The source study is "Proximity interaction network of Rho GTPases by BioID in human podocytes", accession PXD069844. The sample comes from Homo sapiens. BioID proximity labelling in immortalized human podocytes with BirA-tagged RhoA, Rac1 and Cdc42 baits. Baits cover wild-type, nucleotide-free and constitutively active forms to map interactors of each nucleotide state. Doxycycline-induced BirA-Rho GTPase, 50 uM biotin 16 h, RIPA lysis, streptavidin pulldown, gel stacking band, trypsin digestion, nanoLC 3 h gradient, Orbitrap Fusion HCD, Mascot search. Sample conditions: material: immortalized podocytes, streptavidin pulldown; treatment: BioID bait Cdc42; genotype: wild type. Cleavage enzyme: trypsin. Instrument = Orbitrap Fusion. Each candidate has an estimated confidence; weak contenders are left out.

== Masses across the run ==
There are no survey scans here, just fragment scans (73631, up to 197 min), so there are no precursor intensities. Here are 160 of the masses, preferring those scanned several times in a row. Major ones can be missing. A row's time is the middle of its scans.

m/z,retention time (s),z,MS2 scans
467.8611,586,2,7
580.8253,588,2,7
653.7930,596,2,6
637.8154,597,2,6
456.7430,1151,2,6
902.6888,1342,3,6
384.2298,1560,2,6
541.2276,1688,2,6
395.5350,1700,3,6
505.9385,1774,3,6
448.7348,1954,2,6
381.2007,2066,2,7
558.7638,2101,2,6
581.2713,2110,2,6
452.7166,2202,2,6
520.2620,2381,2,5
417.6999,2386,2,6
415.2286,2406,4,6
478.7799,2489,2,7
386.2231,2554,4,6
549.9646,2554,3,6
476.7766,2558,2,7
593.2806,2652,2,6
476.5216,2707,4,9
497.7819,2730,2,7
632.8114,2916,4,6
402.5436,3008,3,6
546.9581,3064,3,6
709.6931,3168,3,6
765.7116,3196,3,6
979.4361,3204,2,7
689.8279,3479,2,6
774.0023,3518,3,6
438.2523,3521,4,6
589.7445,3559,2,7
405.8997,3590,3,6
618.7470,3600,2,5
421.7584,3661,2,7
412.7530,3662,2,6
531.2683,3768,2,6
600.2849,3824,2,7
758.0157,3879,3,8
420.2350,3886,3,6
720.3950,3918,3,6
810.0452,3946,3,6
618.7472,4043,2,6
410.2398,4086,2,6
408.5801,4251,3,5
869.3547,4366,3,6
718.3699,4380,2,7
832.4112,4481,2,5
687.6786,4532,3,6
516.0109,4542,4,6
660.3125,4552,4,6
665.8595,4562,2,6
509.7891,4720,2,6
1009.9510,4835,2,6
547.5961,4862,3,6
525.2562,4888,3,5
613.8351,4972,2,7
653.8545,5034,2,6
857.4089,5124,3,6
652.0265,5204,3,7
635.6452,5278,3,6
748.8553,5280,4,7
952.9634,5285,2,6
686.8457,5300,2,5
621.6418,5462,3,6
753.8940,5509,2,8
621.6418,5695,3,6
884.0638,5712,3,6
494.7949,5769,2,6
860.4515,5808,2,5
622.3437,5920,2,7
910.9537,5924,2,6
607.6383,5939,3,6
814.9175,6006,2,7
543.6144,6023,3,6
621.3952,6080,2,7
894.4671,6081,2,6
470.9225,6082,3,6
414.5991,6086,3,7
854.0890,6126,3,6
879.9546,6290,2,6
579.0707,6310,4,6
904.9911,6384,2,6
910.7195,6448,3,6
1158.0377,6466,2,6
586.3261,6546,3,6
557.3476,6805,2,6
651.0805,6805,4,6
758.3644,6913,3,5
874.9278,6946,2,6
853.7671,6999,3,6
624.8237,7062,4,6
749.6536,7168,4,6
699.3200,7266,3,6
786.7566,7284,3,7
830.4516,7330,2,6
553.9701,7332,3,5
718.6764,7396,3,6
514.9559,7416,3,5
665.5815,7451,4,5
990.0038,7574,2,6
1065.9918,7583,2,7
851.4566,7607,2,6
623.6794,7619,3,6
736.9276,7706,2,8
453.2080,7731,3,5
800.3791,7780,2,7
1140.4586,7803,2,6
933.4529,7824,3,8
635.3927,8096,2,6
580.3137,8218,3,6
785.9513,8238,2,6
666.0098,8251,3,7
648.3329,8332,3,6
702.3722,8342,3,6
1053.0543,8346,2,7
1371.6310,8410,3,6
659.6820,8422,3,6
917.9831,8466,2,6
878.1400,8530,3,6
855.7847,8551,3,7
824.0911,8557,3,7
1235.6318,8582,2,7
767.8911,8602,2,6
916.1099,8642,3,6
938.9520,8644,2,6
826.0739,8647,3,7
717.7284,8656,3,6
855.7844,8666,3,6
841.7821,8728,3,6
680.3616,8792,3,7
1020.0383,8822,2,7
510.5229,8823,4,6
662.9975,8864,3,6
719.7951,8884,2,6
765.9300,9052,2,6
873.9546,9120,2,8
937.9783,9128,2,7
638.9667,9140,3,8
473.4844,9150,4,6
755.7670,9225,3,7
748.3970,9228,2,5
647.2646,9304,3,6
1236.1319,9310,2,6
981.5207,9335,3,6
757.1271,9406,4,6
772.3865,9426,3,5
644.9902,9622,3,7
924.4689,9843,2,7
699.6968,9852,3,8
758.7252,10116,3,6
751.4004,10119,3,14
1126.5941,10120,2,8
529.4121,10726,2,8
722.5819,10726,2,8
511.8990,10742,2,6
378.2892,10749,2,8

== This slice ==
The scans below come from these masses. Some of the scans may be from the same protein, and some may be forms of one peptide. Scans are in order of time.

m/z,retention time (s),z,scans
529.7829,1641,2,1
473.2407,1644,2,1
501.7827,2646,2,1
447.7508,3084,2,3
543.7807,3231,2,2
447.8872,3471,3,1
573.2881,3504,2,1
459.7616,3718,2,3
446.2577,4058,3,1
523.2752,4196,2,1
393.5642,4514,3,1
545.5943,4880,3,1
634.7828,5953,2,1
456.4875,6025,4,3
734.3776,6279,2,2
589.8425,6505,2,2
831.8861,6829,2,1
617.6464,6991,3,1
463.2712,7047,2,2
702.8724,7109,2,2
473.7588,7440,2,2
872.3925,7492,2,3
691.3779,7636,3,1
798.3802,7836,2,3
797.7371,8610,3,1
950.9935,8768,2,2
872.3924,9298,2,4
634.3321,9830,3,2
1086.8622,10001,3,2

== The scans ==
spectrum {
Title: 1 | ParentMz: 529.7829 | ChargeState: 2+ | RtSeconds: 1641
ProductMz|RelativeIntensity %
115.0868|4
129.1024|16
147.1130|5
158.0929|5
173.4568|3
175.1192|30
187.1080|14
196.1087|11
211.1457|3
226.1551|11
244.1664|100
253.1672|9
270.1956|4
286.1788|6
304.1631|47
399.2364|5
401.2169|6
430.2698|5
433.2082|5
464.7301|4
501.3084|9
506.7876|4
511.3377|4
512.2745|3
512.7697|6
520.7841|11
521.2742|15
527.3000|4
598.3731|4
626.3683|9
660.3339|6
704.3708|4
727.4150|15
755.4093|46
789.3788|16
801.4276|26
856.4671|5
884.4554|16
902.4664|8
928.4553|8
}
Sequence: LREQVEER (confident)
From: Nucleolar protein 56 (NOP56, O00567)
Ion assignments: y1-17 = 158.0929; y1 = 175.1192; b2-17 = 253.1672; b2 = 270.1956; y2 = 304.1631; b3 = 399.2364; y3 = 433.2082; y7-17^2 = 464.7301; p-18^2 = 520.7841; p-17^2 = 521.2742; b4 = 527.3000; a5 = 598.3731; b5 = 626.3683; y5 = 660.3339; a6 = 727.4150; b6 = 755.4093; y6 = 789.3788; b7 = 884.4554; y7-17 = 928.4553

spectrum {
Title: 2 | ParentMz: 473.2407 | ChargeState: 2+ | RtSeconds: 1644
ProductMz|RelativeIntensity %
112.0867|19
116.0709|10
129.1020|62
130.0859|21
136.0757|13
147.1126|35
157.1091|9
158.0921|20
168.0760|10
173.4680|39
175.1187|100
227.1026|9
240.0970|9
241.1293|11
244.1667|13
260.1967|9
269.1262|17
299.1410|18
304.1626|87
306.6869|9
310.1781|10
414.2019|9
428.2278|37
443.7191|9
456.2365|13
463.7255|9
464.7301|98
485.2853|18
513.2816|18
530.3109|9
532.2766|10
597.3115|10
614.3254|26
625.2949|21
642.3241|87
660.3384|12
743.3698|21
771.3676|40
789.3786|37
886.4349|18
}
Compared with scan 1, the neutral mass is about 113.08 Da lighter. Recurring here: scan 1's y1, y2, y5 and y6. Shifted by that mass: that scan's b5 to 513.2816 (b4 here), b6 to 642.3241 (b5 here), b7 to 771.3676 (b6 here).
Sequence: REQVEER (confident)
From: Nucleolar protein 56 (NOP56, O00567)
Ion assignments: imm. R-17 = 112.0867; y1-18 = 157.1091; y1-17 = 158.0921; y1 = 175.1187; b2-17 = 269.1262; y2 = 304.1626; p-17^2 = 464.7301; a4 = 485.2853; b4 = 513.2816; y4 = 532.2766; a5 = 614.3254; b5-17 = 625.2949; b5 = 642.3241; y5 = 660.3384; a6 = 743.3698; b6 = 771.3676; y6 = 789.3786

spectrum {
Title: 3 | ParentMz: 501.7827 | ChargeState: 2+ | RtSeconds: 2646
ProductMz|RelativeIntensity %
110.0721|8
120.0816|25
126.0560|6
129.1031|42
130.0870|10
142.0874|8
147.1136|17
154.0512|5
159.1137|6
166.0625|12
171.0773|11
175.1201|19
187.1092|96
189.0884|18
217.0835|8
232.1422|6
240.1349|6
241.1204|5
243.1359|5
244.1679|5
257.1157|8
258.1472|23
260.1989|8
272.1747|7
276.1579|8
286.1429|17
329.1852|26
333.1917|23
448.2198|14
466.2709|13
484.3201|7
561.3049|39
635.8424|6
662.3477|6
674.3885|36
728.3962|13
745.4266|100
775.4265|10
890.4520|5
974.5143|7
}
Sequence: AK[Carboxymethyl]AILDASR (leaning)
From: Nucleolar protein 56 (NOP56, O00567), if the peptide is right
Ion assignments: y1 = 175.1201; b2-18 = 240.1349; b2-17 = 241.1204; b2 = 258.1472; b3 = 329.1852; y3 = 333.1917; y4 = 448.2198; y8^2 = 466.2709; int. K[Carboxymethyl]AIL = 484.3201; y5 = 561.3049; y6 = 674.3885; y7-17 = 728.3962; y7 = 745.4266

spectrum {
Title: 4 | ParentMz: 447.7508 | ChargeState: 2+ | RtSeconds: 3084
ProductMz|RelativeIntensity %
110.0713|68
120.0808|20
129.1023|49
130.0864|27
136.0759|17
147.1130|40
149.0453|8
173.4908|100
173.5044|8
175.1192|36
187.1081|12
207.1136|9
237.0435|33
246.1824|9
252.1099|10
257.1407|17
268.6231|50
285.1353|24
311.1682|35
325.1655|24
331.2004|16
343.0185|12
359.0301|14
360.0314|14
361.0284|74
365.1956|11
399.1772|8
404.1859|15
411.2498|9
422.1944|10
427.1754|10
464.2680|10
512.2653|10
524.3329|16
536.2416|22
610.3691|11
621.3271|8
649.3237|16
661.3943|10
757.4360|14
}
Sequence: HFHNLVK (confident)
From: Nucleolar protein 56 (NOP56, O00567)
Ion assignments: imm. H = 110.0713; imm. F = 120.0808; y1-18 = 129.1023; y1-17 = 130.0864; y1 = 147.1130; y2 = 246.1824; int. HN = 252.1099; a2 = 257.1407; b4^2 = 268.6231; b2 = 285.1353; b5^2 = 325.1655; int. HNL = 365.1956; int. FHN = 399.1772; b3-18 = 404.1859; b3 = 422.1944; int. FHNL = 512.2653; b4 = 536.2416; y5 = 610.3691; a5 = 621.3271; b5 = 649.3237; y6 = 757.4360

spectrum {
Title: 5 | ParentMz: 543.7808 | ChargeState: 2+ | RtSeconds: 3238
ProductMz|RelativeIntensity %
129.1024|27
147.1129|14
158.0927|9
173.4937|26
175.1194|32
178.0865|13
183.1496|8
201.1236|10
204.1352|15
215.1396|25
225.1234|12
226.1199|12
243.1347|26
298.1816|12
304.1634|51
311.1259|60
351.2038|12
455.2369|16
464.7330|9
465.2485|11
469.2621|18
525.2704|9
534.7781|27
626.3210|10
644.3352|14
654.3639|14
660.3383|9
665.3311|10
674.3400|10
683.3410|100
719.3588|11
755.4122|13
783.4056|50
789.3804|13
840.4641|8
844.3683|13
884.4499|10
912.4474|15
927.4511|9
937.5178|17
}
Against scan 1, this peptide measures about 28.00 Da heavier. Recurring here: that scan's y1, y2, y5 and y6. Shifted by that mass: scan 1's b5 to 654.3639, b6 to 783.4056, b7 to 912.4474.
Sequence: [Formyl]-LREQVEER (leaning)
From: Nucleolar protein 56 (NOP56, O00567), if the peptide is right
Ion assignments: y1-17 = 158.0927; y1 = 175.1194; y2 = 304.1634; y7-17^2 = 464.7330; p-18^2 = 534.7781; b5 = 654.3639; y5 = 660.3383; a6 = 755.4122; b6 = 783.4056; y6 = 789.3804; a7 = 884.4499; b7 = 912.4474

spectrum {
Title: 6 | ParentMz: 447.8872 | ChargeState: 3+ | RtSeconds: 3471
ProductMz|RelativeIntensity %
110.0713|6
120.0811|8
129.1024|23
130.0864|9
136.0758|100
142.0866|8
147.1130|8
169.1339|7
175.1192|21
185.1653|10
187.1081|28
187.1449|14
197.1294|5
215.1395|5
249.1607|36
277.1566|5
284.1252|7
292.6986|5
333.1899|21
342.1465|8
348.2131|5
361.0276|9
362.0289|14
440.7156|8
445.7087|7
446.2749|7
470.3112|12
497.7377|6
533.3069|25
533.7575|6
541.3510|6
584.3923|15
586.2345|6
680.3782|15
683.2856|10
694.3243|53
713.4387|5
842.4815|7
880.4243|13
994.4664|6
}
Sequence: YLANK[Carboxymethyl]C[Carboxymethyl]SIASR (leaning)
From: Nucleolar protein 56 (NOP56, O00567), if the peptide is right
Ion assignments: imm. Y = 136.0758; y1 = 175.1192; a2 = 249.1607; b2 = 277.1566; y3 = 333.1899; y7^2 = 440.7156; y4 = 446.2749; y8^2 = 497.7377; y5 = 533.3069; y6 = 694.3243; y7 = 880.4243; y8 = 994.4664

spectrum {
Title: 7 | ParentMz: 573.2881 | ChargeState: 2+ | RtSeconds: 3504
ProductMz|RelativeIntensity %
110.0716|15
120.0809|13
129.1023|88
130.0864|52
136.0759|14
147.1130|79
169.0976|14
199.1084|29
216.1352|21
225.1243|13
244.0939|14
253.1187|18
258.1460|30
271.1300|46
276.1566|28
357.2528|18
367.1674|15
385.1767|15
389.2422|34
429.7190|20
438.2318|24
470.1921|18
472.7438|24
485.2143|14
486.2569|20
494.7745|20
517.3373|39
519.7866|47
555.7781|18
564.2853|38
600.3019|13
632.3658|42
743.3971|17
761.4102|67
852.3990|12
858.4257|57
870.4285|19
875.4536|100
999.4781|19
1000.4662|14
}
Sequence: [Formyl]-ELNEDKLEK (fairly confident)
From: Nucleolar protein 56 (NOP56, O00567)
Ion assignments: y1-18 = 129.1023; y1-17 = 130.0864; y1 = 147.1130; int. NE = 244.0939; b2-18 = 253.1187; y2-18 = 258.1460; b2 = 271.1300; y2 = 276.1566; b3-18 = 367.1674; b3 = 385.1767; y3 = 389.2422; y7-17^2 = 429.7190; y7^2 = 438.2318; y8-17^2 = 486.2569; y8^2 = 494.7745; y4 = 517.3373; p-18^2 = 564.2853; y5 = 632.3658; y6-18 = 743.3971; y6 = 761.4102; b7-18 = 852.3990; y7-17 = 858.4257; b7 = 870.4285; y7 = 875.4536; b8 = 999.4781

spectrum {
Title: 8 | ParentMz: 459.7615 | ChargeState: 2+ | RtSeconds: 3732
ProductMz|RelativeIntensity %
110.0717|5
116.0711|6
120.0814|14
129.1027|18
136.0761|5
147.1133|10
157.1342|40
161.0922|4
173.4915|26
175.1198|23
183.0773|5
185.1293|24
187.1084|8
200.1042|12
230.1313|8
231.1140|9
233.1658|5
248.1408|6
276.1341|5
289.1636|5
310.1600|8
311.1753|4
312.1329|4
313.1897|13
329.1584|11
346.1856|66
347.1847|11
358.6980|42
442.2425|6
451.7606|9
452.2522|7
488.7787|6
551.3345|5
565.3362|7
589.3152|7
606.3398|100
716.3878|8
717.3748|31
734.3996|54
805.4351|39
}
Sequence: LAQFIGNR (confident)
From: Nucleolar protein 56 (NOP56, O00567)
Ion assignments: imm. F = 120.0814; a2 = 157.1342; y1 = 175.1198; b2 = 185.1293; int. AQ = 200.1042; int. QF-28 = 248.1408; int. QF = 276.1341; y2 = 289.1636; b3 = 313.1897; y3-17 = 329.1584; y3 = 346.1856; y5-17 = 589.3152; y5 = 606.3398; y6-17 = 717.3748; y6 = 734.3996; y7 = 805.4351

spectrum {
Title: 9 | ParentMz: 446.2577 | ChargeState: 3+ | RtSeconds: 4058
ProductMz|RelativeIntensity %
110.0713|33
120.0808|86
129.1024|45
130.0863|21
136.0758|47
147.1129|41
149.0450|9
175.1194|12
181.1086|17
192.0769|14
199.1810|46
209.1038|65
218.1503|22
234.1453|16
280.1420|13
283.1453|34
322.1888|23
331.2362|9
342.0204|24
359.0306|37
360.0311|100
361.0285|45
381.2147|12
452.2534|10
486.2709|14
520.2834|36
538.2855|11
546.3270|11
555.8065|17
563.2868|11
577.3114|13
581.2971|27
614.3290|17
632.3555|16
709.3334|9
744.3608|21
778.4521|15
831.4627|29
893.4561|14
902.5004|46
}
Sequence: LIAHAGS[Formyl]LTNLAK (tentative) / LIAHAGSLT[Formyl]NLAK (doubtful)
Positional isomers that this scan does not fully resolve.
From: Nucleolar protein 56 (NOP56, O00567), if the peptide is right
Ion assignments (best match): imm. H = 110.0713; y1-18 = 129.1024; y1-17 = 130.0863; y1 = 147.1129; a2 = 199.1810; y2 = 218.1503; int. AHA = 280.1420; int. IAH = 322.1888; y3 = 331.2362; y10^2 = 520.2834; y5 = 546.3270; y11^2 = 555.8065; y8 = 831.4627; y9 = 902.5004

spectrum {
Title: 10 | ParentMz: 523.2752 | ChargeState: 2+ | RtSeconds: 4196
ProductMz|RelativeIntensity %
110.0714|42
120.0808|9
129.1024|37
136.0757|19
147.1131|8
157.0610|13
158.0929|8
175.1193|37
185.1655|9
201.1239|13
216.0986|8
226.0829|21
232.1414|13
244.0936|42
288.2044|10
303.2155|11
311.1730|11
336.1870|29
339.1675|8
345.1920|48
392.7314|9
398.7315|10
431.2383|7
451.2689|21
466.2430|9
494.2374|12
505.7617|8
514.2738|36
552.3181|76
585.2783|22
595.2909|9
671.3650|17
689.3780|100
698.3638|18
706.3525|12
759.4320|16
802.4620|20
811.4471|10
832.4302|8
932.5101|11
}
Sequence: [Formyl]-QSLHTYLR (fairly confident)
From: Nucleolar protein 56 (NOP56, O00567)
Ion assignments: imm. H = 110.0714; imm. Y = 136.0757; b1 = 157.0610; y1-17 = 158.0929; y1 = 175.1193; int. SL = 201.1239; a2 = 216.0986; b2-18 = 226.0829; b2 = 244.0936; y2 = 288.2044; y5-18^2 = 336.1870; b3-18 = 339.1675; y5^2 = 345.1920; y6-18^2 = 392.7314; y3 = 451.2689; a4 = 466.2430; b4 = 494.2374; p-18^2 = 514.2738; y4 = 552.3181; b5 = 595.2909; y5-18 = 671.3650; y5 = 689.3780; y6 = 802.4620

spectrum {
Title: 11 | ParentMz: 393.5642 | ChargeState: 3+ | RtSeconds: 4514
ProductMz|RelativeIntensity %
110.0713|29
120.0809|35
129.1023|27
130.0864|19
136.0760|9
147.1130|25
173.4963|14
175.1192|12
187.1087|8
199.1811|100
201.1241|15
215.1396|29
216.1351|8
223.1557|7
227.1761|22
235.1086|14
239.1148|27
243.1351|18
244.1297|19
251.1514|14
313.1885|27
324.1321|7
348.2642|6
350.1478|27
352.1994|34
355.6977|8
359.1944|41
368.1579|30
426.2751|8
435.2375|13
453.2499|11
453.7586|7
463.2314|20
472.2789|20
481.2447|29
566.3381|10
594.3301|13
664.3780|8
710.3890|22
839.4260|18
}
Sequence: LLLETHLPS[Formyl]K (fairly confident)
From: Nucleolar protein 56 (NOP56, O00567)
Ion assignments: imm. H = 110.0713; y1-18 = 129.1023; y1-17 = 130.0864; y1 = 147.1130; a2 = 199.1811; b2 = 227.1761; y2-18 = 244.1297; int. ETH-18 = 350.1478; int. THL = 352.1994; y6^2 = 355.6977; y3 = 359.1944; int. ETH = 368.1579; int. HLPS[Formyl] = 463.2314; y4 = 472.2789; int. LETH = 481.2447; y6 = 710.3890; y7 = 839.4260

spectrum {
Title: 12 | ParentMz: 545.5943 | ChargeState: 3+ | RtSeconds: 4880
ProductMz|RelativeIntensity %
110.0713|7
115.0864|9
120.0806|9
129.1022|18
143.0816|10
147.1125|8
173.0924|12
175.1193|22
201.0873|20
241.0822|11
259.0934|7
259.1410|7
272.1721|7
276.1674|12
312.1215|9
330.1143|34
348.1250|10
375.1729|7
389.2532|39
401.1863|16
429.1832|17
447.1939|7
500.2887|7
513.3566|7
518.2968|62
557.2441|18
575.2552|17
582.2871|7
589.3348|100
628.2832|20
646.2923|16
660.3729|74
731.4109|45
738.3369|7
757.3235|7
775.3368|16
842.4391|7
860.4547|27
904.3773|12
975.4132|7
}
Sequence: EAM[Oxidation]VQAEEAAAEITR (confident)
From: Nucleolar protein 56 (NOP56, O00567)
Ion assignments: int. AA-28 = 115.0864; int. AA = 143.0816; a2 = 173.0924; y1 = 175.1193; b2 = 201.0873; int. EE-18 = 241.0822; int. EE = 259.0934; y2-17 = 259.1410; y2 = 276.1674; b3-18 = 330.1143; b3 = 348.1250; int. M[Oxidation]VQ = 375.1729; y3 = 389.2532; b4-18 = 429.1832; b4 = 447.1939; y4-18 = 500.2887; y4 = 518.2968; b5-18 = 557.2441; b5 = 575.2552; y5 = 589.3348; b6-18 = 628.2832; b6 = 646.2923; y6 = 660.3729; y7 = 731.4109; b7-18 = 757.3235; b7 = 775.3368; y8-18 = 842.4391; y8 = 860.4547; b8 = 904.3773; b9 = 975.4132

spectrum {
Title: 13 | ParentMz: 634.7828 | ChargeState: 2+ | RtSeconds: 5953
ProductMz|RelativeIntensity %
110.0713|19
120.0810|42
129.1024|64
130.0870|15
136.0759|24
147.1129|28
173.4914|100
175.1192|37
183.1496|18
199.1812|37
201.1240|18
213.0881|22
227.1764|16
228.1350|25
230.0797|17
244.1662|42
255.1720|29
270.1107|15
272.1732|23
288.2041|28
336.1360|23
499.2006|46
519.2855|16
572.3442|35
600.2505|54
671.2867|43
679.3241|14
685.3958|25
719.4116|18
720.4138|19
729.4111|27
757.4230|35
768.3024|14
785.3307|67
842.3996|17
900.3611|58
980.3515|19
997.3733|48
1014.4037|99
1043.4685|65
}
Sequence: [Formyl]-IINDNATYC[Carboxymethyl]R (fairly confident)
From: Nucleolar protein 56 (NOP56, O00567)
Ion assignments: imm. Y = 136.0759; y1 = 175.1192; a2 = 227.1764; int. IN = 228.1350; int. ND = 230.0797; b2 = 255.1720; y2 = 336.1360; y3 = 499.2006; y4 = 600.2505; y5 = 671.2867; y6-17 = 768.3024; y6 = 785.3307; y7 = 900.3611; y8-17 = 997.3733; y8 = 1014.4037

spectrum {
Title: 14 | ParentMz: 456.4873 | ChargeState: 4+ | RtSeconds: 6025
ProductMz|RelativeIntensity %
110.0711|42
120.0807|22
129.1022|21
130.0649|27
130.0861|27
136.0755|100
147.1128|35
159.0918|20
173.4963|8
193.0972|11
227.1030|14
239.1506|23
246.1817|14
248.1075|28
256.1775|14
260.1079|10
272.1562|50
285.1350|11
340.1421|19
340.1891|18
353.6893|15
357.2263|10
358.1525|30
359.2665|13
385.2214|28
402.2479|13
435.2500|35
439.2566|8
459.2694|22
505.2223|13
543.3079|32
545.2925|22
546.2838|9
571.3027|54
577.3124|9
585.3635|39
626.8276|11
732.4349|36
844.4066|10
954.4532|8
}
Sequence: VREWYGYHFPELVK (confident)
From: Nucleolar protein 56 (NOP56, O00567)
Ion assignments: imm. H = 110.0711; b2-17^2 = 120.0807; y1-18 = 129.1022; y1-17 = 130.0861; imm. Y = 136.0755; y1 = 147.1128; imm. W = 159.0918; int. PE = 227.1030; b2-17 = 239.1506; y2 = 246.1817; b2 = 256.1775; int. HF = 285.1350; int. PEL = 340.1891; a3 = 357.2263; int. GYH = 358.1525; y3 = 359.2665; b3 = 385.2214; y7^2 = 435.2500; int. PELV = 439.2566; int. GYHF = 505.2223; a4 = 543.3079; y9^2 = 545.2925; b4 = 571.3027; y5 = 585.3635; y10^2 = 626.8276; y6 = 732.4349; b7 = 954.4532

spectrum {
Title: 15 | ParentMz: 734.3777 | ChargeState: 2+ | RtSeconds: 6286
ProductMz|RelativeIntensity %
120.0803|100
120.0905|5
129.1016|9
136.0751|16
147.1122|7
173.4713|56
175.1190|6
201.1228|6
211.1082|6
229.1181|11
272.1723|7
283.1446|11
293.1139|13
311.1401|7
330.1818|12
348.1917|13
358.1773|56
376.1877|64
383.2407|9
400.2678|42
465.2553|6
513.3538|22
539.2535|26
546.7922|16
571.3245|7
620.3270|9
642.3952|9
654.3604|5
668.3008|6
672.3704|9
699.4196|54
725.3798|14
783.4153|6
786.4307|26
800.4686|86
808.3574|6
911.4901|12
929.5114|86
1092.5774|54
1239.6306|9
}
Sequence: [Formyl]-LSFYETGEIPRK (fairly confident)
From: Nucleolar protein 56 (NOP56, O00567)
Ion assignments: imm. F = 120.0803; y1-18 = 129.1016; imm. Y = 136.0751; y1 = 147.1122; a2 = 201.1228; b2-18 = 211.1082; b2 = 229.1181; int. FY-28 = 283.1446; int. YE = 293.1139; int. FY = 311.1401; a3 = 348.1917; b3-18 = 358.1773; b3 = 376.1877; y3-17 = 383.2407; y3 = 400.2678; y8^2 = 465.2553; y4 = 513.3538; b4 = 539.2535; y9^2 = 546.7922; y10^2 = 620.3270; y5 = 642.3952; b5 = 668.3008; y6 = 699.4196; p-18^2 = 725.3798; y7 = 800.4686; b7-18 = 808.3574; y8-18 = 911.4901; y8 = 929.5114; y9 = 1092.5774; y10 = 1239.6306

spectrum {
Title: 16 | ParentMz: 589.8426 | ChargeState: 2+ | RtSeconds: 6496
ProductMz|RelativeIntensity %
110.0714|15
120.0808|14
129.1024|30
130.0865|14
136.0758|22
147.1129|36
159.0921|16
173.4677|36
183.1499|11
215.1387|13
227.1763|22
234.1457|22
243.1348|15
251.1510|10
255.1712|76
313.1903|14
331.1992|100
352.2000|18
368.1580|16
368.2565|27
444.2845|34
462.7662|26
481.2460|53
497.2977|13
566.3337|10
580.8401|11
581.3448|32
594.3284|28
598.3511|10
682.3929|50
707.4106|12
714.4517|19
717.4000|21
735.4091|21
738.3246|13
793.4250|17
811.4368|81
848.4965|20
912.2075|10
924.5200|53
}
Sequence: [Formyl]-LLLETHLPSK (fairly confident)
From: Nucleolar protein 56 (NOP56, O00567)
Ion assignments: imm. H = 110.0714; y1-18 = 129.1024; y1-17 = 130.0865; y1 = 147.1129; int. LE-28 = 215.1387; a2 = 227.1763; y2 = 234.1457; int. LE = 243.1348; int. HL = 251.1510; b2 = 255.1712; y3-18 = 313.1903; y3 = 331.1992; int. THL = 352.2000; int. ETH = 368.1580; b3 = 368.2565; y4 = 444.2845; y8^2 = 462.7662; int. LETH = 481.2460; b4 = 497.2977; p-18^2 = 580.8401; y5 = 581.3448; b5 = 598.3511; y6 = 682.3929; a6 = 707.4106; b6-18 = 717.4000; b6 = 735.4091; y7-18 = 793.4250; y7 = 811.4368; b7 = 848.4965; y8 = 924.5200

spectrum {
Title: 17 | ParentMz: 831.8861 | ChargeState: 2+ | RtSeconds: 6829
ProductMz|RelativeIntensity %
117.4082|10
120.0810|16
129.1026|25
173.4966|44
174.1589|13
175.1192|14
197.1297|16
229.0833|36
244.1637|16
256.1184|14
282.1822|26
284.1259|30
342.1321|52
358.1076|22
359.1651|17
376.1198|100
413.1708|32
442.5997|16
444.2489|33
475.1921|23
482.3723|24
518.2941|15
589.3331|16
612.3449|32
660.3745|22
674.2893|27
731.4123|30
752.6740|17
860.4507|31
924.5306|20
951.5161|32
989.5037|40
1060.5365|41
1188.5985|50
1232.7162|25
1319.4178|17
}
Relative to scan 12, this peptide measures about 28.00 Da heavier. Recurring here: that scan's y1, y4, y5, y6, y7 and y8. Shifted by that mass: that scan's b2 to 229.0833, b3 to 376.1198, b4 to 475.1921, b6 to 674.2893.
Sequence: [Formyl]-EAM[Oxidation]VQAEEAAAEITR (fairly confident)
From: Nucleolar protein 56 (NOP56, O00567)
Ion assignments: y1 = 175.1192; b2 = 229.0833; b3-18 = 358.1076; b3 = 376.1198; b4 = 475.1921; y4 = 518.2941; y5 = 589.3331; y6 = 660.3745; b6 = 674.2893; y7 = 731.4123; y8 = 860.4507; y9 = 989.5037; y10 = 1060.5365; y11 = 1188.5985

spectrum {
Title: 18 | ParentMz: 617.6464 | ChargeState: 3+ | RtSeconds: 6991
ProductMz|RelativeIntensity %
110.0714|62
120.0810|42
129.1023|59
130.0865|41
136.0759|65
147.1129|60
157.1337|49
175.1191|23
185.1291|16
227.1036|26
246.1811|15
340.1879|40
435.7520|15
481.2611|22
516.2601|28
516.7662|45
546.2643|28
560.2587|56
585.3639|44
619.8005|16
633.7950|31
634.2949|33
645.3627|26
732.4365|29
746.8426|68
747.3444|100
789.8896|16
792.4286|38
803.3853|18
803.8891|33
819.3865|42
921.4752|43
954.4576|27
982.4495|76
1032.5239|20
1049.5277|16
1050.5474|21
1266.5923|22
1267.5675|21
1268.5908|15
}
Compared with scan 14, this peptide measures about 28.00 Da heavier. The peaks in common include scan 14's y1, y2, y5 and y6. Moved by the same mass: that scan's b7 to 982.4495.
Sequence: [Formyl]-VREWYGYHFPELVK (tentative)
From: Nucleolar protein 56 (NOP56, O00567), if the peptide is right
Ion assignments: imm. H = 110.0714; imm. F = 120.0810; y1-18 = 129.1023; y1-17 = 130.0865; imm. Y = 136.0759; y1 = 147.1129; int. PE = 227.1036; y2 = 246.1811; int. PEL = 340.1879; b8^2 = 560.2587; y5 = 585.3639; b9^2 = 633.7950; b9^2 13C = 634.2949; y6 = 732.4365; b11^2 = 746.8426; b11^2 13C = 747.3444; b12^2 = 803.3853; b12^2 13C = 803.8891; b6 = 819.3865; a7 = 954.4576; b7 = 982.4495

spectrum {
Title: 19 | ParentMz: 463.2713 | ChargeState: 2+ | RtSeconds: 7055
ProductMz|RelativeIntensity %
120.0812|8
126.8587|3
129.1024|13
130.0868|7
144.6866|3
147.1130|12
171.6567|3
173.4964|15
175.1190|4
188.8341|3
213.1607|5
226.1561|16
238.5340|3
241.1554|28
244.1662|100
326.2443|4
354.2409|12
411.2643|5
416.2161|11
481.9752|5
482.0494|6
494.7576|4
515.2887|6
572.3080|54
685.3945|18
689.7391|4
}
Sequence: [Formyl]-VLLGVGDPK (fairly confident)
From: Nucleolar protein 56 (NOP56, O00567)
Ion assignments: y1-18 = 129.1024; y1-17 = 130.0868; y1 = 147.1130; a2 = 213.1607; y2-18 = 226.1561; b2 = 241.1554; y2 = 244.1662; a3 = 326.2443; b3 = 354.2409; b4 = 411.2643; y4 = 416.2161; y5 = 515.2887; y6 = 572.3080; y7 = 685.3945

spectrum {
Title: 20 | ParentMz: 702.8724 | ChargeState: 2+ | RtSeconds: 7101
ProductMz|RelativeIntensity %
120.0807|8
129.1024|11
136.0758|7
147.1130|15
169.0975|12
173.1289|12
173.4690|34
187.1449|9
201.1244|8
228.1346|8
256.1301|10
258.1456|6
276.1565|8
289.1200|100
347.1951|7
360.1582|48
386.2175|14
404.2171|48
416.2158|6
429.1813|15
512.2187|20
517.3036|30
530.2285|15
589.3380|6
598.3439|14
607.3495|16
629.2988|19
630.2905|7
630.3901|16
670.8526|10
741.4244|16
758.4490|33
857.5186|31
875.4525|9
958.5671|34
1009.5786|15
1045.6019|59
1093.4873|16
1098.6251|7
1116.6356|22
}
Sequence: [Formyl]-YPASTVQILGAEK (fairly confident)
From: Nucleolar protein 56 (NOP56, O00567)
Ion assignments: y1-18 = 129.1024; imm. Y = 136.0758; y1 = 147.1130; int. PA = 169.0975; int. TV-28 = 173.1289; int. TV = 201.1244; int. VQ = 228.1346; int. PAS = 256.1301; y2-18 = 258.1456; y2 = 276.1565; b2 = 289.1200; y3 = 347.1951; b3 = 360.1582; y4 = 404.2171; int. STVQ = 416.2158; b4-18 = 429.1813; y5 = 517.3036; b5-18 = 530.2285; y12-18^2 = 598.3439; y12^2 = 607.3495; b6-18 = 629.2988; y6 = 630.3901; y7-17 = 741.4244; y7 = 758.4490; y8 = 857.5186; y9 = 958.5671; y10 = 1045.6019; y11-18 = 1098.6251; y11 = 1116.6356

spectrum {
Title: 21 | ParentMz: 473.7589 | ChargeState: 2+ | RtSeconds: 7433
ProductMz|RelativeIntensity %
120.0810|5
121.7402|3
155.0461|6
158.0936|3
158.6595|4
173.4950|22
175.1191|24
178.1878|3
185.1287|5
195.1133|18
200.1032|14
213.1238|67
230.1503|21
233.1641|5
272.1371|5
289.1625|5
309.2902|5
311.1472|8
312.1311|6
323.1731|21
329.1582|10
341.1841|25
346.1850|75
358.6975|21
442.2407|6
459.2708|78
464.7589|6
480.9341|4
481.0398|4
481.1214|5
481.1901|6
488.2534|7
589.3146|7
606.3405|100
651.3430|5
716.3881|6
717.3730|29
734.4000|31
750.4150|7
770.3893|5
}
Against scan 8, this peptide measures about 27.99 Da heavier. Shared peaks include that scan's y1, y2, y3, y5 and y6. Moved by the same mass: scan 8's b2 to 213.1238, b3 to 341.1841.
Sequence: [Formyl]-LAQFIGNR (fairly confident)
From: Nucleolar protein 56 (NOP56, O00567)
Ion assignments: imm. F = 120.0810; y1-17 = 158.0936; y1 = 175.1191; a2 = 185.1287; b2-18 = 195.1133; int. AQ = 200.1032; b2 = 213.1238; y2-17 = 272.1371; y2 = 289.1625; b3-18 = 323.1731; y3-17 = 329.1582; b3 = 341.1841; y3 = 346.1850; y4-17 = 442.2407; y4 = 459.2708; p-18^2 = 464.7589; b4 = 488.2534; y5-17 = 589.3146; y5 = 606.3405; y6-17 = 717.3730; y6 = 734.4000

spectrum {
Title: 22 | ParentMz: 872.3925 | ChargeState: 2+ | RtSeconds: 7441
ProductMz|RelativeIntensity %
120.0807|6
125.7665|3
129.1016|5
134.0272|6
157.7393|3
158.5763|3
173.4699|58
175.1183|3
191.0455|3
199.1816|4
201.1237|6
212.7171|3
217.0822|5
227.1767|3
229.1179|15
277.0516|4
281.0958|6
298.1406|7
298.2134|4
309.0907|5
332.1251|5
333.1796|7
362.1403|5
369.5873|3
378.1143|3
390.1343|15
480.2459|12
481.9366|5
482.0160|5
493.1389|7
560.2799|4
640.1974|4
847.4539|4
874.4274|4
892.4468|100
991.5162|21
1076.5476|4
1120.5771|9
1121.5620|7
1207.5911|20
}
Sequence: IDC[Carboxymethyl]FSEVPTS[Formyl]VFGEK (leaning) / IDC[Carboxymethyl]FSEVPT[Formyl]SVFGEK (doubtful)
Positional isomers that this scan does not fully resolve.
From: Nucleolar protein 56 (NOP56, O00567)
Ion assignments (best match): imm. F = 120.0807; y1-18 = 129.1016; a2 = 201.1237; int. SE = 217.0822; b2 = 229.1179; int. DC[Carboxymethyl] = 277.0516; int. C[Carboxymethyl]F-28 = 281.0958; int. C[Carboxymethyl]F = 309.0907; y3 = 333.1796; a3 = 362.1403; b3 = 390.1343; y4 = 480.2459; y8-18 = 874.4274; y8 = 892.4468; y9 = 991.5162; y11 = 1207.5911

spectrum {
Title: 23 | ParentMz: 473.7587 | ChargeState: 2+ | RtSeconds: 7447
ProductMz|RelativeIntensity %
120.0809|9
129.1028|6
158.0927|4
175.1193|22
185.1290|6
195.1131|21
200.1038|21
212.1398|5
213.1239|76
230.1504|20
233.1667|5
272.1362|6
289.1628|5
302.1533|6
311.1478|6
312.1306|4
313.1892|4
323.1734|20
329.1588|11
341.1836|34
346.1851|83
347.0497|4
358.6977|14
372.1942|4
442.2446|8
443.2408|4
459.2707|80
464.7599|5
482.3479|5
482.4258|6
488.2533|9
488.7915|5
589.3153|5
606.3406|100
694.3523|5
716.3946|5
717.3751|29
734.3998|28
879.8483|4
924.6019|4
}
Same precursor as scan 21 and at about the same time. The peaks in common include that scan's b3, b4, y1, y2, y3, y4, y5 and y6.
Sequence: [Formyl]-LAQFIGNR (fairly confident)
From: Nucleolar protein 56 (NOP56, O00567)
Ion assignments: imm. F = 120.0809; y1-17 = 158.0927; y1 = 175.1193; a2 = 185.1290; b2-18 = 195.1131; int. AQ = 200.1038; b2 = 213.1239; y2-17 = 272.1362; y2 = 289.1628; a3 = 313.1892; b3-18 = 323.1734; y3-17 = 329.1588; b3 = 341.1836; y3 = 346.1851; y4-17 = 442.2446; y4 = 459.2707; p-18^2 = 464.7599; b4 = 488.2533; y5-17 = 589.3153; y5 = 606.3406; y6-17 = 717.3751; y6 = 734.3998

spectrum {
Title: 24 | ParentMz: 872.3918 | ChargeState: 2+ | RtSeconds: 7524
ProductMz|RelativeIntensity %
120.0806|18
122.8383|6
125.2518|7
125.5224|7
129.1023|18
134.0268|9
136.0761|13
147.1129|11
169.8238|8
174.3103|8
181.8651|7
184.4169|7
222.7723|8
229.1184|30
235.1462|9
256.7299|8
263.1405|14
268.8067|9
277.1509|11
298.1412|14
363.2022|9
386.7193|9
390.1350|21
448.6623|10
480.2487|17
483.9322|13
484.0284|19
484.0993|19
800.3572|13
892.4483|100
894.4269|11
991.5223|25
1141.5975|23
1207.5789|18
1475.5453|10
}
Sequence: IDC[Carboxymethyl]FSEVPTS[Formyl]VFGEK (leaning) / IDC[Carboxymethyl]FSEVPT[Formyl]SVFGEK (doubtful)
Positional isomers that this scan does not fully resolve.
From: Nucleolar protein 56 (NOP56, O00567)
Ion assignments (best match): imm. F = 120.0806; y1-18 = 129.1023; y1 = 147.1129; b2 = 229.1184; b3 = 390.1350; y4 = 480.2487; y8 = 892.4483; y9 = 991.5223; y11 = 1207.5789

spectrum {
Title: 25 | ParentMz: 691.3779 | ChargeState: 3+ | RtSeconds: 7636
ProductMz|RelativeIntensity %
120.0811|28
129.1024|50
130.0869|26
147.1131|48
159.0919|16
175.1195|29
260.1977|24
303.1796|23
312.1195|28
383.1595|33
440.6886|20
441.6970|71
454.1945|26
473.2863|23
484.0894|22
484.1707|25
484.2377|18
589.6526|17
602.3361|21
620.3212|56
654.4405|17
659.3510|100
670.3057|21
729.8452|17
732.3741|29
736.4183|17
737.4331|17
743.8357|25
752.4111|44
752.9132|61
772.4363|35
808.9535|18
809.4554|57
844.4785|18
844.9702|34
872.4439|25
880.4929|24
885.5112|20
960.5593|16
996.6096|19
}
Sequence: SKMSQVAPSLSALIGEAVGAR (fairly confident)
From: Nucleolar protein 56 (NOP56, O00567)
Ion assignments: y1 = 175.1195; y3 = 303.1796; y5 = 473.2863; y7 = 659.3510; b7 = 732.3741; y8 = 772.4363

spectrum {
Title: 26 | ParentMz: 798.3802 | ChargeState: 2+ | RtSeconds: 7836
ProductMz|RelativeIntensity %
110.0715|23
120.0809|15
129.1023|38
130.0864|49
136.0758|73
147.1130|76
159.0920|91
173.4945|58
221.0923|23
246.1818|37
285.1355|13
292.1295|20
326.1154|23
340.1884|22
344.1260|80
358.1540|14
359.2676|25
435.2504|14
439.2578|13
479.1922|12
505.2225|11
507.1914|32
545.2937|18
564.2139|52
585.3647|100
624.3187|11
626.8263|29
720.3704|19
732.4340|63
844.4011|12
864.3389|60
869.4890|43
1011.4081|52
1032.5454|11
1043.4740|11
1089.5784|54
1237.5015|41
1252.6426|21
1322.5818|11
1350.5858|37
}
Relative to scan 14, the neutral mass is about 227.17 Da lighter. Recurring here: that scan's y1, y2, y3, y5, y6, y7^2, y9^2 and y10^2. Shifted by that mass: that scan's b4 to 344.1260 (b2 here).
Sequence: [Formyl]-EWYGYHFPELVK (fairly confident)
From: Nucleolar protein 56 (NOP56, O00567)
Ion assignments: imm. H = 110.0715; imm. F = 120.0809; y1-18 = 129.1023; y1-17 = 130.0864; imm. Y = 136.0758; y1 = 147.1130; imm. W = 159.0920; int. YG = 221.0923; y2 = 246.1818; int. HF = 285.1355; b2-18 = 326.1154; int. PEL = 340.1884; b2 = 344.1260; int. GYH = 358.1540; y3 = 359.2676; y7^2 = 435.2504; int. PELV = 439.2578; a3 = 479.1922; int. GYHF = 505.2225; b3 = 507.1914; y9^2 = 545.2937; b4 = 564.2139; y5 = 585.3647; y10^2 = 626.8263; y6 = 732.4340; b6 = 864.3389; y7 = 869.4890; b7 = 1011.4081; y9 = 1089.5784; b9 = 1237.5015; y10 = 1252.6426; b10 = 1350.5858

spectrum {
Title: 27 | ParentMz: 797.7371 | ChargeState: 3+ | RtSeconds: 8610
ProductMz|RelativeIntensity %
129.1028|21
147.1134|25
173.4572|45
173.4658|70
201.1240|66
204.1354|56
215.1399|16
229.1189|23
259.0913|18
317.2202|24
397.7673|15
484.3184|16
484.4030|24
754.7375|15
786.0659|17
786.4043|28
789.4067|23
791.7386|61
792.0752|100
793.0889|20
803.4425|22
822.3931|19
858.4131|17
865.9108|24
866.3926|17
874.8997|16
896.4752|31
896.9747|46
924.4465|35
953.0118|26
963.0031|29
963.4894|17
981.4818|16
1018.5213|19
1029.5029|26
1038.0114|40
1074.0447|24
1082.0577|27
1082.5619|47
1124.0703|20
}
Sequence: no peptide assigned

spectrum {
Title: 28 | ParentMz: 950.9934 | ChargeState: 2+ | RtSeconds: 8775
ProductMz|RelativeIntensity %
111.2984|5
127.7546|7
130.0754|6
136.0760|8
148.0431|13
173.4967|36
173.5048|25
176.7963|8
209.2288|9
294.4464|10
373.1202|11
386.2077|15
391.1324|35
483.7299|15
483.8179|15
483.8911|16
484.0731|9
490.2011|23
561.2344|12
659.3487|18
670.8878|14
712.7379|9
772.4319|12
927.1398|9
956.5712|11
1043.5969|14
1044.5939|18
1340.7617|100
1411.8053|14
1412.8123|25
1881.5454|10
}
Sequence: [Formyl]-M[Oxidation]SQVAPSLSALIGEAVGAR (doubtful)
From: Nucleolar protein 56 (NOP56, O00567), if the peptide is right
Ion assignments: a1 = 148.0431; b3-18 = 373.1202; int. SQVA = 386.2077; b3 = 391.1324; b4 = 490.2011; b5 = 561.2344; y7 = 659.3487; y14^2 = 670.8878; y8 = 772.4319; y10 = 956.5712; y11 = 1043.5969; y14 = 1340.7617; y15 = 1411.8053

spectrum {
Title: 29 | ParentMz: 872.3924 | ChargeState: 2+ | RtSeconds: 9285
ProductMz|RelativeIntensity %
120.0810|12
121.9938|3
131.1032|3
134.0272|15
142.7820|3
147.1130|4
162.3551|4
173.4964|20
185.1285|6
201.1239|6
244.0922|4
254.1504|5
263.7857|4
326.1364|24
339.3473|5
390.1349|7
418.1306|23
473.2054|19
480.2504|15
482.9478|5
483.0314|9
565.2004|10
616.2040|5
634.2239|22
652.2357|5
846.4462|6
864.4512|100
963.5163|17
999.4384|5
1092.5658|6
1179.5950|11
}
Sequence: [Formyl]-IDC[Carboxymethyl]FSEVPTSVFGEK (fairly confident)
From: Nucleolar protein 56 (NOP56, O00567)
Ion assignments: imm. F = 120.0810; y1 = 147.1130; a3 = 390.1349; b3 = 418.1306; y4 = 480.2504; b4 = 565.2004; b5-18 = 634.2239; b5 = 652.2357; y8-18 = 846.4462; y8 = 864.4512; y9 = 963.5163; y10 = 1092.5658; y11 = 1179.5950

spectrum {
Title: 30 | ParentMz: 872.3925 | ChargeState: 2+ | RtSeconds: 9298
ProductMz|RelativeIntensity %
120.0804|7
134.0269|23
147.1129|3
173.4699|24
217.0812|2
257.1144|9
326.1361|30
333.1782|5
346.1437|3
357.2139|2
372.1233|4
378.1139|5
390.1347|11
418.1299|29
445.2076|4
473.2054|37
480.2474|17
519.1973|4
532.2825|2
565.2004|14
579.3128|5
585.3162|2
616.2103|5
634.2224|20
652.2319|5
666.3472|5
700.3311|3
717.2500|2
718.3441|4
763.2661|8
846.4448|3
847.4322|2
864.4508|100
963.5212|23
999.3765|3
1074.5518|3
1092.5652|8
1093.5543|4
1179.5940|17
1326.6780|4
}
The same precursor as scan 29 and at about the same time. The peaks in common include that scan's b4, b5, y1, y4, y8, y9, y10 and y11.
Sequence: [Formyl]-IDC[Carboxymethyl]FSEVPTSVFGEK (fairly confident)
From: Nucleolar protein 56 (NOP56, O00567)
Ion assignments: imm. F = 120.0804; y1 = 147.1129; int. SE = 217.0812; b2 = 257.1144; y3 = 333.1782; a3 = 390.1347; b3 = 418.1299; y4 = 480.2474; int. PTSVF = 532.2825; b4 = 565.2004; y5 = 579.3128; b5-18 = 634.2224; b5 = 652.2319; y6 = 666.3472; b6-18 = 763.2661; y8-18 = 846.4448; y8-17 = 847.4322; y8 = 864.4508; y9 = 963.5212; y10-18 = 1074.5518; y10 = 1092.5652; y11 = 1179.5940

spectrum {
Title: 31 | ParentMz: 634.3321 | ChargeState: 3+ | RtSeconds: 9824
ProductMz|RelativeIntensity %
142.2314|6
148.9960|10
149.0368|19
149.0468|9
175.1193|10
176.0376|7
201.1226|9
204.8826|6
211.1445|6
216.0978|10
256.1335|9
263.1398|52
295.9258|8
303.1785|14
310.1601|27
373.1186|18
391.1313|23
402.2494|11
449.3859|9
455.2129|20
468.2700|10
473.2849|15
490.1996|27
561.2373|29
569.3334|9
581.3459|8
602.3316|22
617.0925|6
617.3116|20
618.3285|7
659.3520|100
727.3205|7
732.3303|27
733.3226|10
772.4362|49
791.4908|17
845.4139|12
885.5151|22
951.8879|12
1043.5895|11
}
Compared with scan 25, this peptide measures about 171.14 Da lighter. Shared peaks include that scan's y1, y3, y5, y7 and y8. Moved by the same mass: scan 25's b7 to 561.2373 (b5 here).
Sequence: [Formyl]-M[Oxidation]SQVAPSLSALIGEAVGAR (fairly confident)
From: Nucleolar protein 56 (NOP56, O00567)
Ion assignments: y1 = 175.1193; b1 = 176.0376; int. SL = 201.1226; int. SQ = 216.0978; y3 = 303.1785; b3-18 = 373.1186; b3 = 391.1313; y4 = 402.2494; y5 = 473.2849; b4 = 490.1996; b5 = 561.2373; int. PSLSAL = 569.3334; y6 = 602.3316; y7 = 659.3520; b7-18 = 727.3205; y8 = 772.4362; y9 = 885.5151; y11 = 1043.5895

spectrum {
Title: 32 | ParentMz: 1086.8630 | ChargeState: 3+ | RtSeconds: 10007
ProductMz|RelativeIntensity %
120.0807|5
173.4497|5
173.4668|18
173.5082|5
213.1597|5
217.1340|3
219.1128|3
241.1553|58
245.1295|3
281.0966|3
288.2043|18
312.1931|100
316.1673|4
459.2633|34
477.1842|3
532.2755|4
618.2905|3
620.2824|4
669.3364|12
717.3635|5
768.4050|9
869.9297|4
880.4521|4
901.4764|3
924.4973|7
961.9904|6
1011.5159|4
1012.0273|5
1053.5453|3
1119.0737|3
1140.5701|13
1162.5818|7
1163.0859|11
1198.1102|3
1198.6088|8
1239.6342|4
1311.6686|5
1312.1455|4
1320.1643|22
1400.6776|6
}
Sequence: [Formyl]-LVAFC[Carboxymethyl]PFASSQVALENANAVSEGVVHEDLR (fairly confident)
From: Nucleolar protein 56 (NOP56, O00567)
Ion assignments: imm. F = 120.0807; a2 = 213.1597; int. PF-28 = 217.1340; int. AF = 219.1128; b2 = 241.1553; int. PF = 245.1295; y2 = 288.2043; b3 = 312.1931; int. PFA = 316.1673; b4 = 459.2633; int. AFC[Carboxymethyl]P = 477.1842; y4 = 532.2755; int. PFASSQ = 618.2905; b5 = 620.2824; y5 = 669.3364; y6 = 768.4050; y16^2 = 869.9297; y8 = 924.4973; y18^2 = 961.9904; y19^2 = 1011.5159; y9 = 1053.5453; y21^2 = 1119.0737; y10 = 1140.5701; y22^2 = 1162.5818; y22^2 13C = 1163.0859; y23^2 = 1198.1102; y23^2 13C = 1198.6088; y11 = 1239.6342; y25-17^2 = 1311.6686; y25^2 = 1320.1643; y26^2 = 1400.6776

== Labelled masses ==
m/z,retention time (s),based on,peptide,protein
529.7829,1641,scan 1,LREQVEER,NOP56
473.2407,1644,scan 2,REQVEER,NOP56
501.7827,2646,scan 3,AK[Carboxymethyl]AILDASR (uncertain),"NOP56, if the peptide is right"
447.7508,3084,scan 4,HFHNLVK,NOP56
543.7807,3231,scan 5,[Formyl]-LREQVEER (uncertain),"NOP56, if the peptide is right"
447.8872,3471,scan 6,YLANK[Carboxymethyl]C[Carboxymethyl]SIASR (uncertain),"NOP56, if the peptide is right"
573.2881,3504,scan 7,[Formyl]-ELNEDKLEK,NOP56
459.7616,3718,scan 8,LAQFIGNR,NOP56
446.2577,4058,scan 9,LIAHAGS[Formyl]LTNLAK (uncertain),"NOP56, if the peptide is right"
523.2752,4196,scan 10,[Formyl]-QSLHTYLR,NOP56
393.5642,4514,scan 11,LLLETHLPS[Formyl]K,NOP56
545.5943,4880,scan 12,EAM[Oxidation]VQAEEAAAEITR,NOP56
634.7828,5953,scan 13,[Formyl]-IINDNATYC[Carboxymethyl]R,NOP56
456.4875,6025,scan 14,VREWYGYHFPELVK,NOP56
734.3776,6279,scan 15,[Formyl]-LSFYETGEIPRK,NOP56
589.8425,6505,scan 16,[Formyl]-LLLETHLPSK,NOP56
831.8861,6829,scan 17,[Formyl]-EAM[Oxidation]VQAEEAAAEITR,NOP56
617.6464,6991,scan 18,[Formyl]-VREWYGYHFPELVK (uncertain),"NOP56, if the peptide is right"
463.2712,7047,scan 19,[Formyl]-VLLGVGDPK,NOP56
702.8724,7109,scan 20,[Formyl]-YPASTVQILGAEK,NOP56
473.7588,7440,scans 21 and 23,[Formyl]-LAQFIGNR,NOP56
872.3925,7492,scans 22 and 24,IDC[Carboxymethyl]FSEVPTS[Formyl]VFGEK (site uncertain),NOP56
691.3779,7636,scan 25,SKMSQVAPSLSALIGEAVGAR,NOP56
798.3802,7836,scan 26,[Formyl]-EWYGYHFPELVK,NOP56
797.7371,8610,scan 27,unknown,-
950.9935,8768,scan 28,[Formyl]-M[Oxidation]SQVAPSLSALIGEAVGAR (only a guess),"NOP56, if the peptide is right"
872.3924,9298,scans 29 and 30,[Formyl]-IDC[Carboxymethyl]FSEVPTSVFGEK,NOP56
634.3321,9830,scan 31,[Formyl]-M[Oxidation]SQVAPSLSALIGEAVGAR,NOP56
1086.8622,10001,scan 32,[Formyl]-LVAFC[Carboxymethyl]PFASSQVALENANAVSEGVVHEDLR,NOP56

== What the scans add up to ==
- Scans 1, 2, 4, 7, 8, 10, 11, 12, 13, 14, 15, 16, 17, 19, 20, 21, 22, 23, 24, 25, 26, 29, 30, 31 and 32: 18 peptides of Nucleolar protein 56 (NOP56, O00567). These scans cover residues 48-87, 91-99, 128-134, 189-220, 222-230, 279-307, 321-333, 382-416 and 423-437 of its 594 residues. Scans 3, 5, 6, 9, 18 and 28 may belong here too.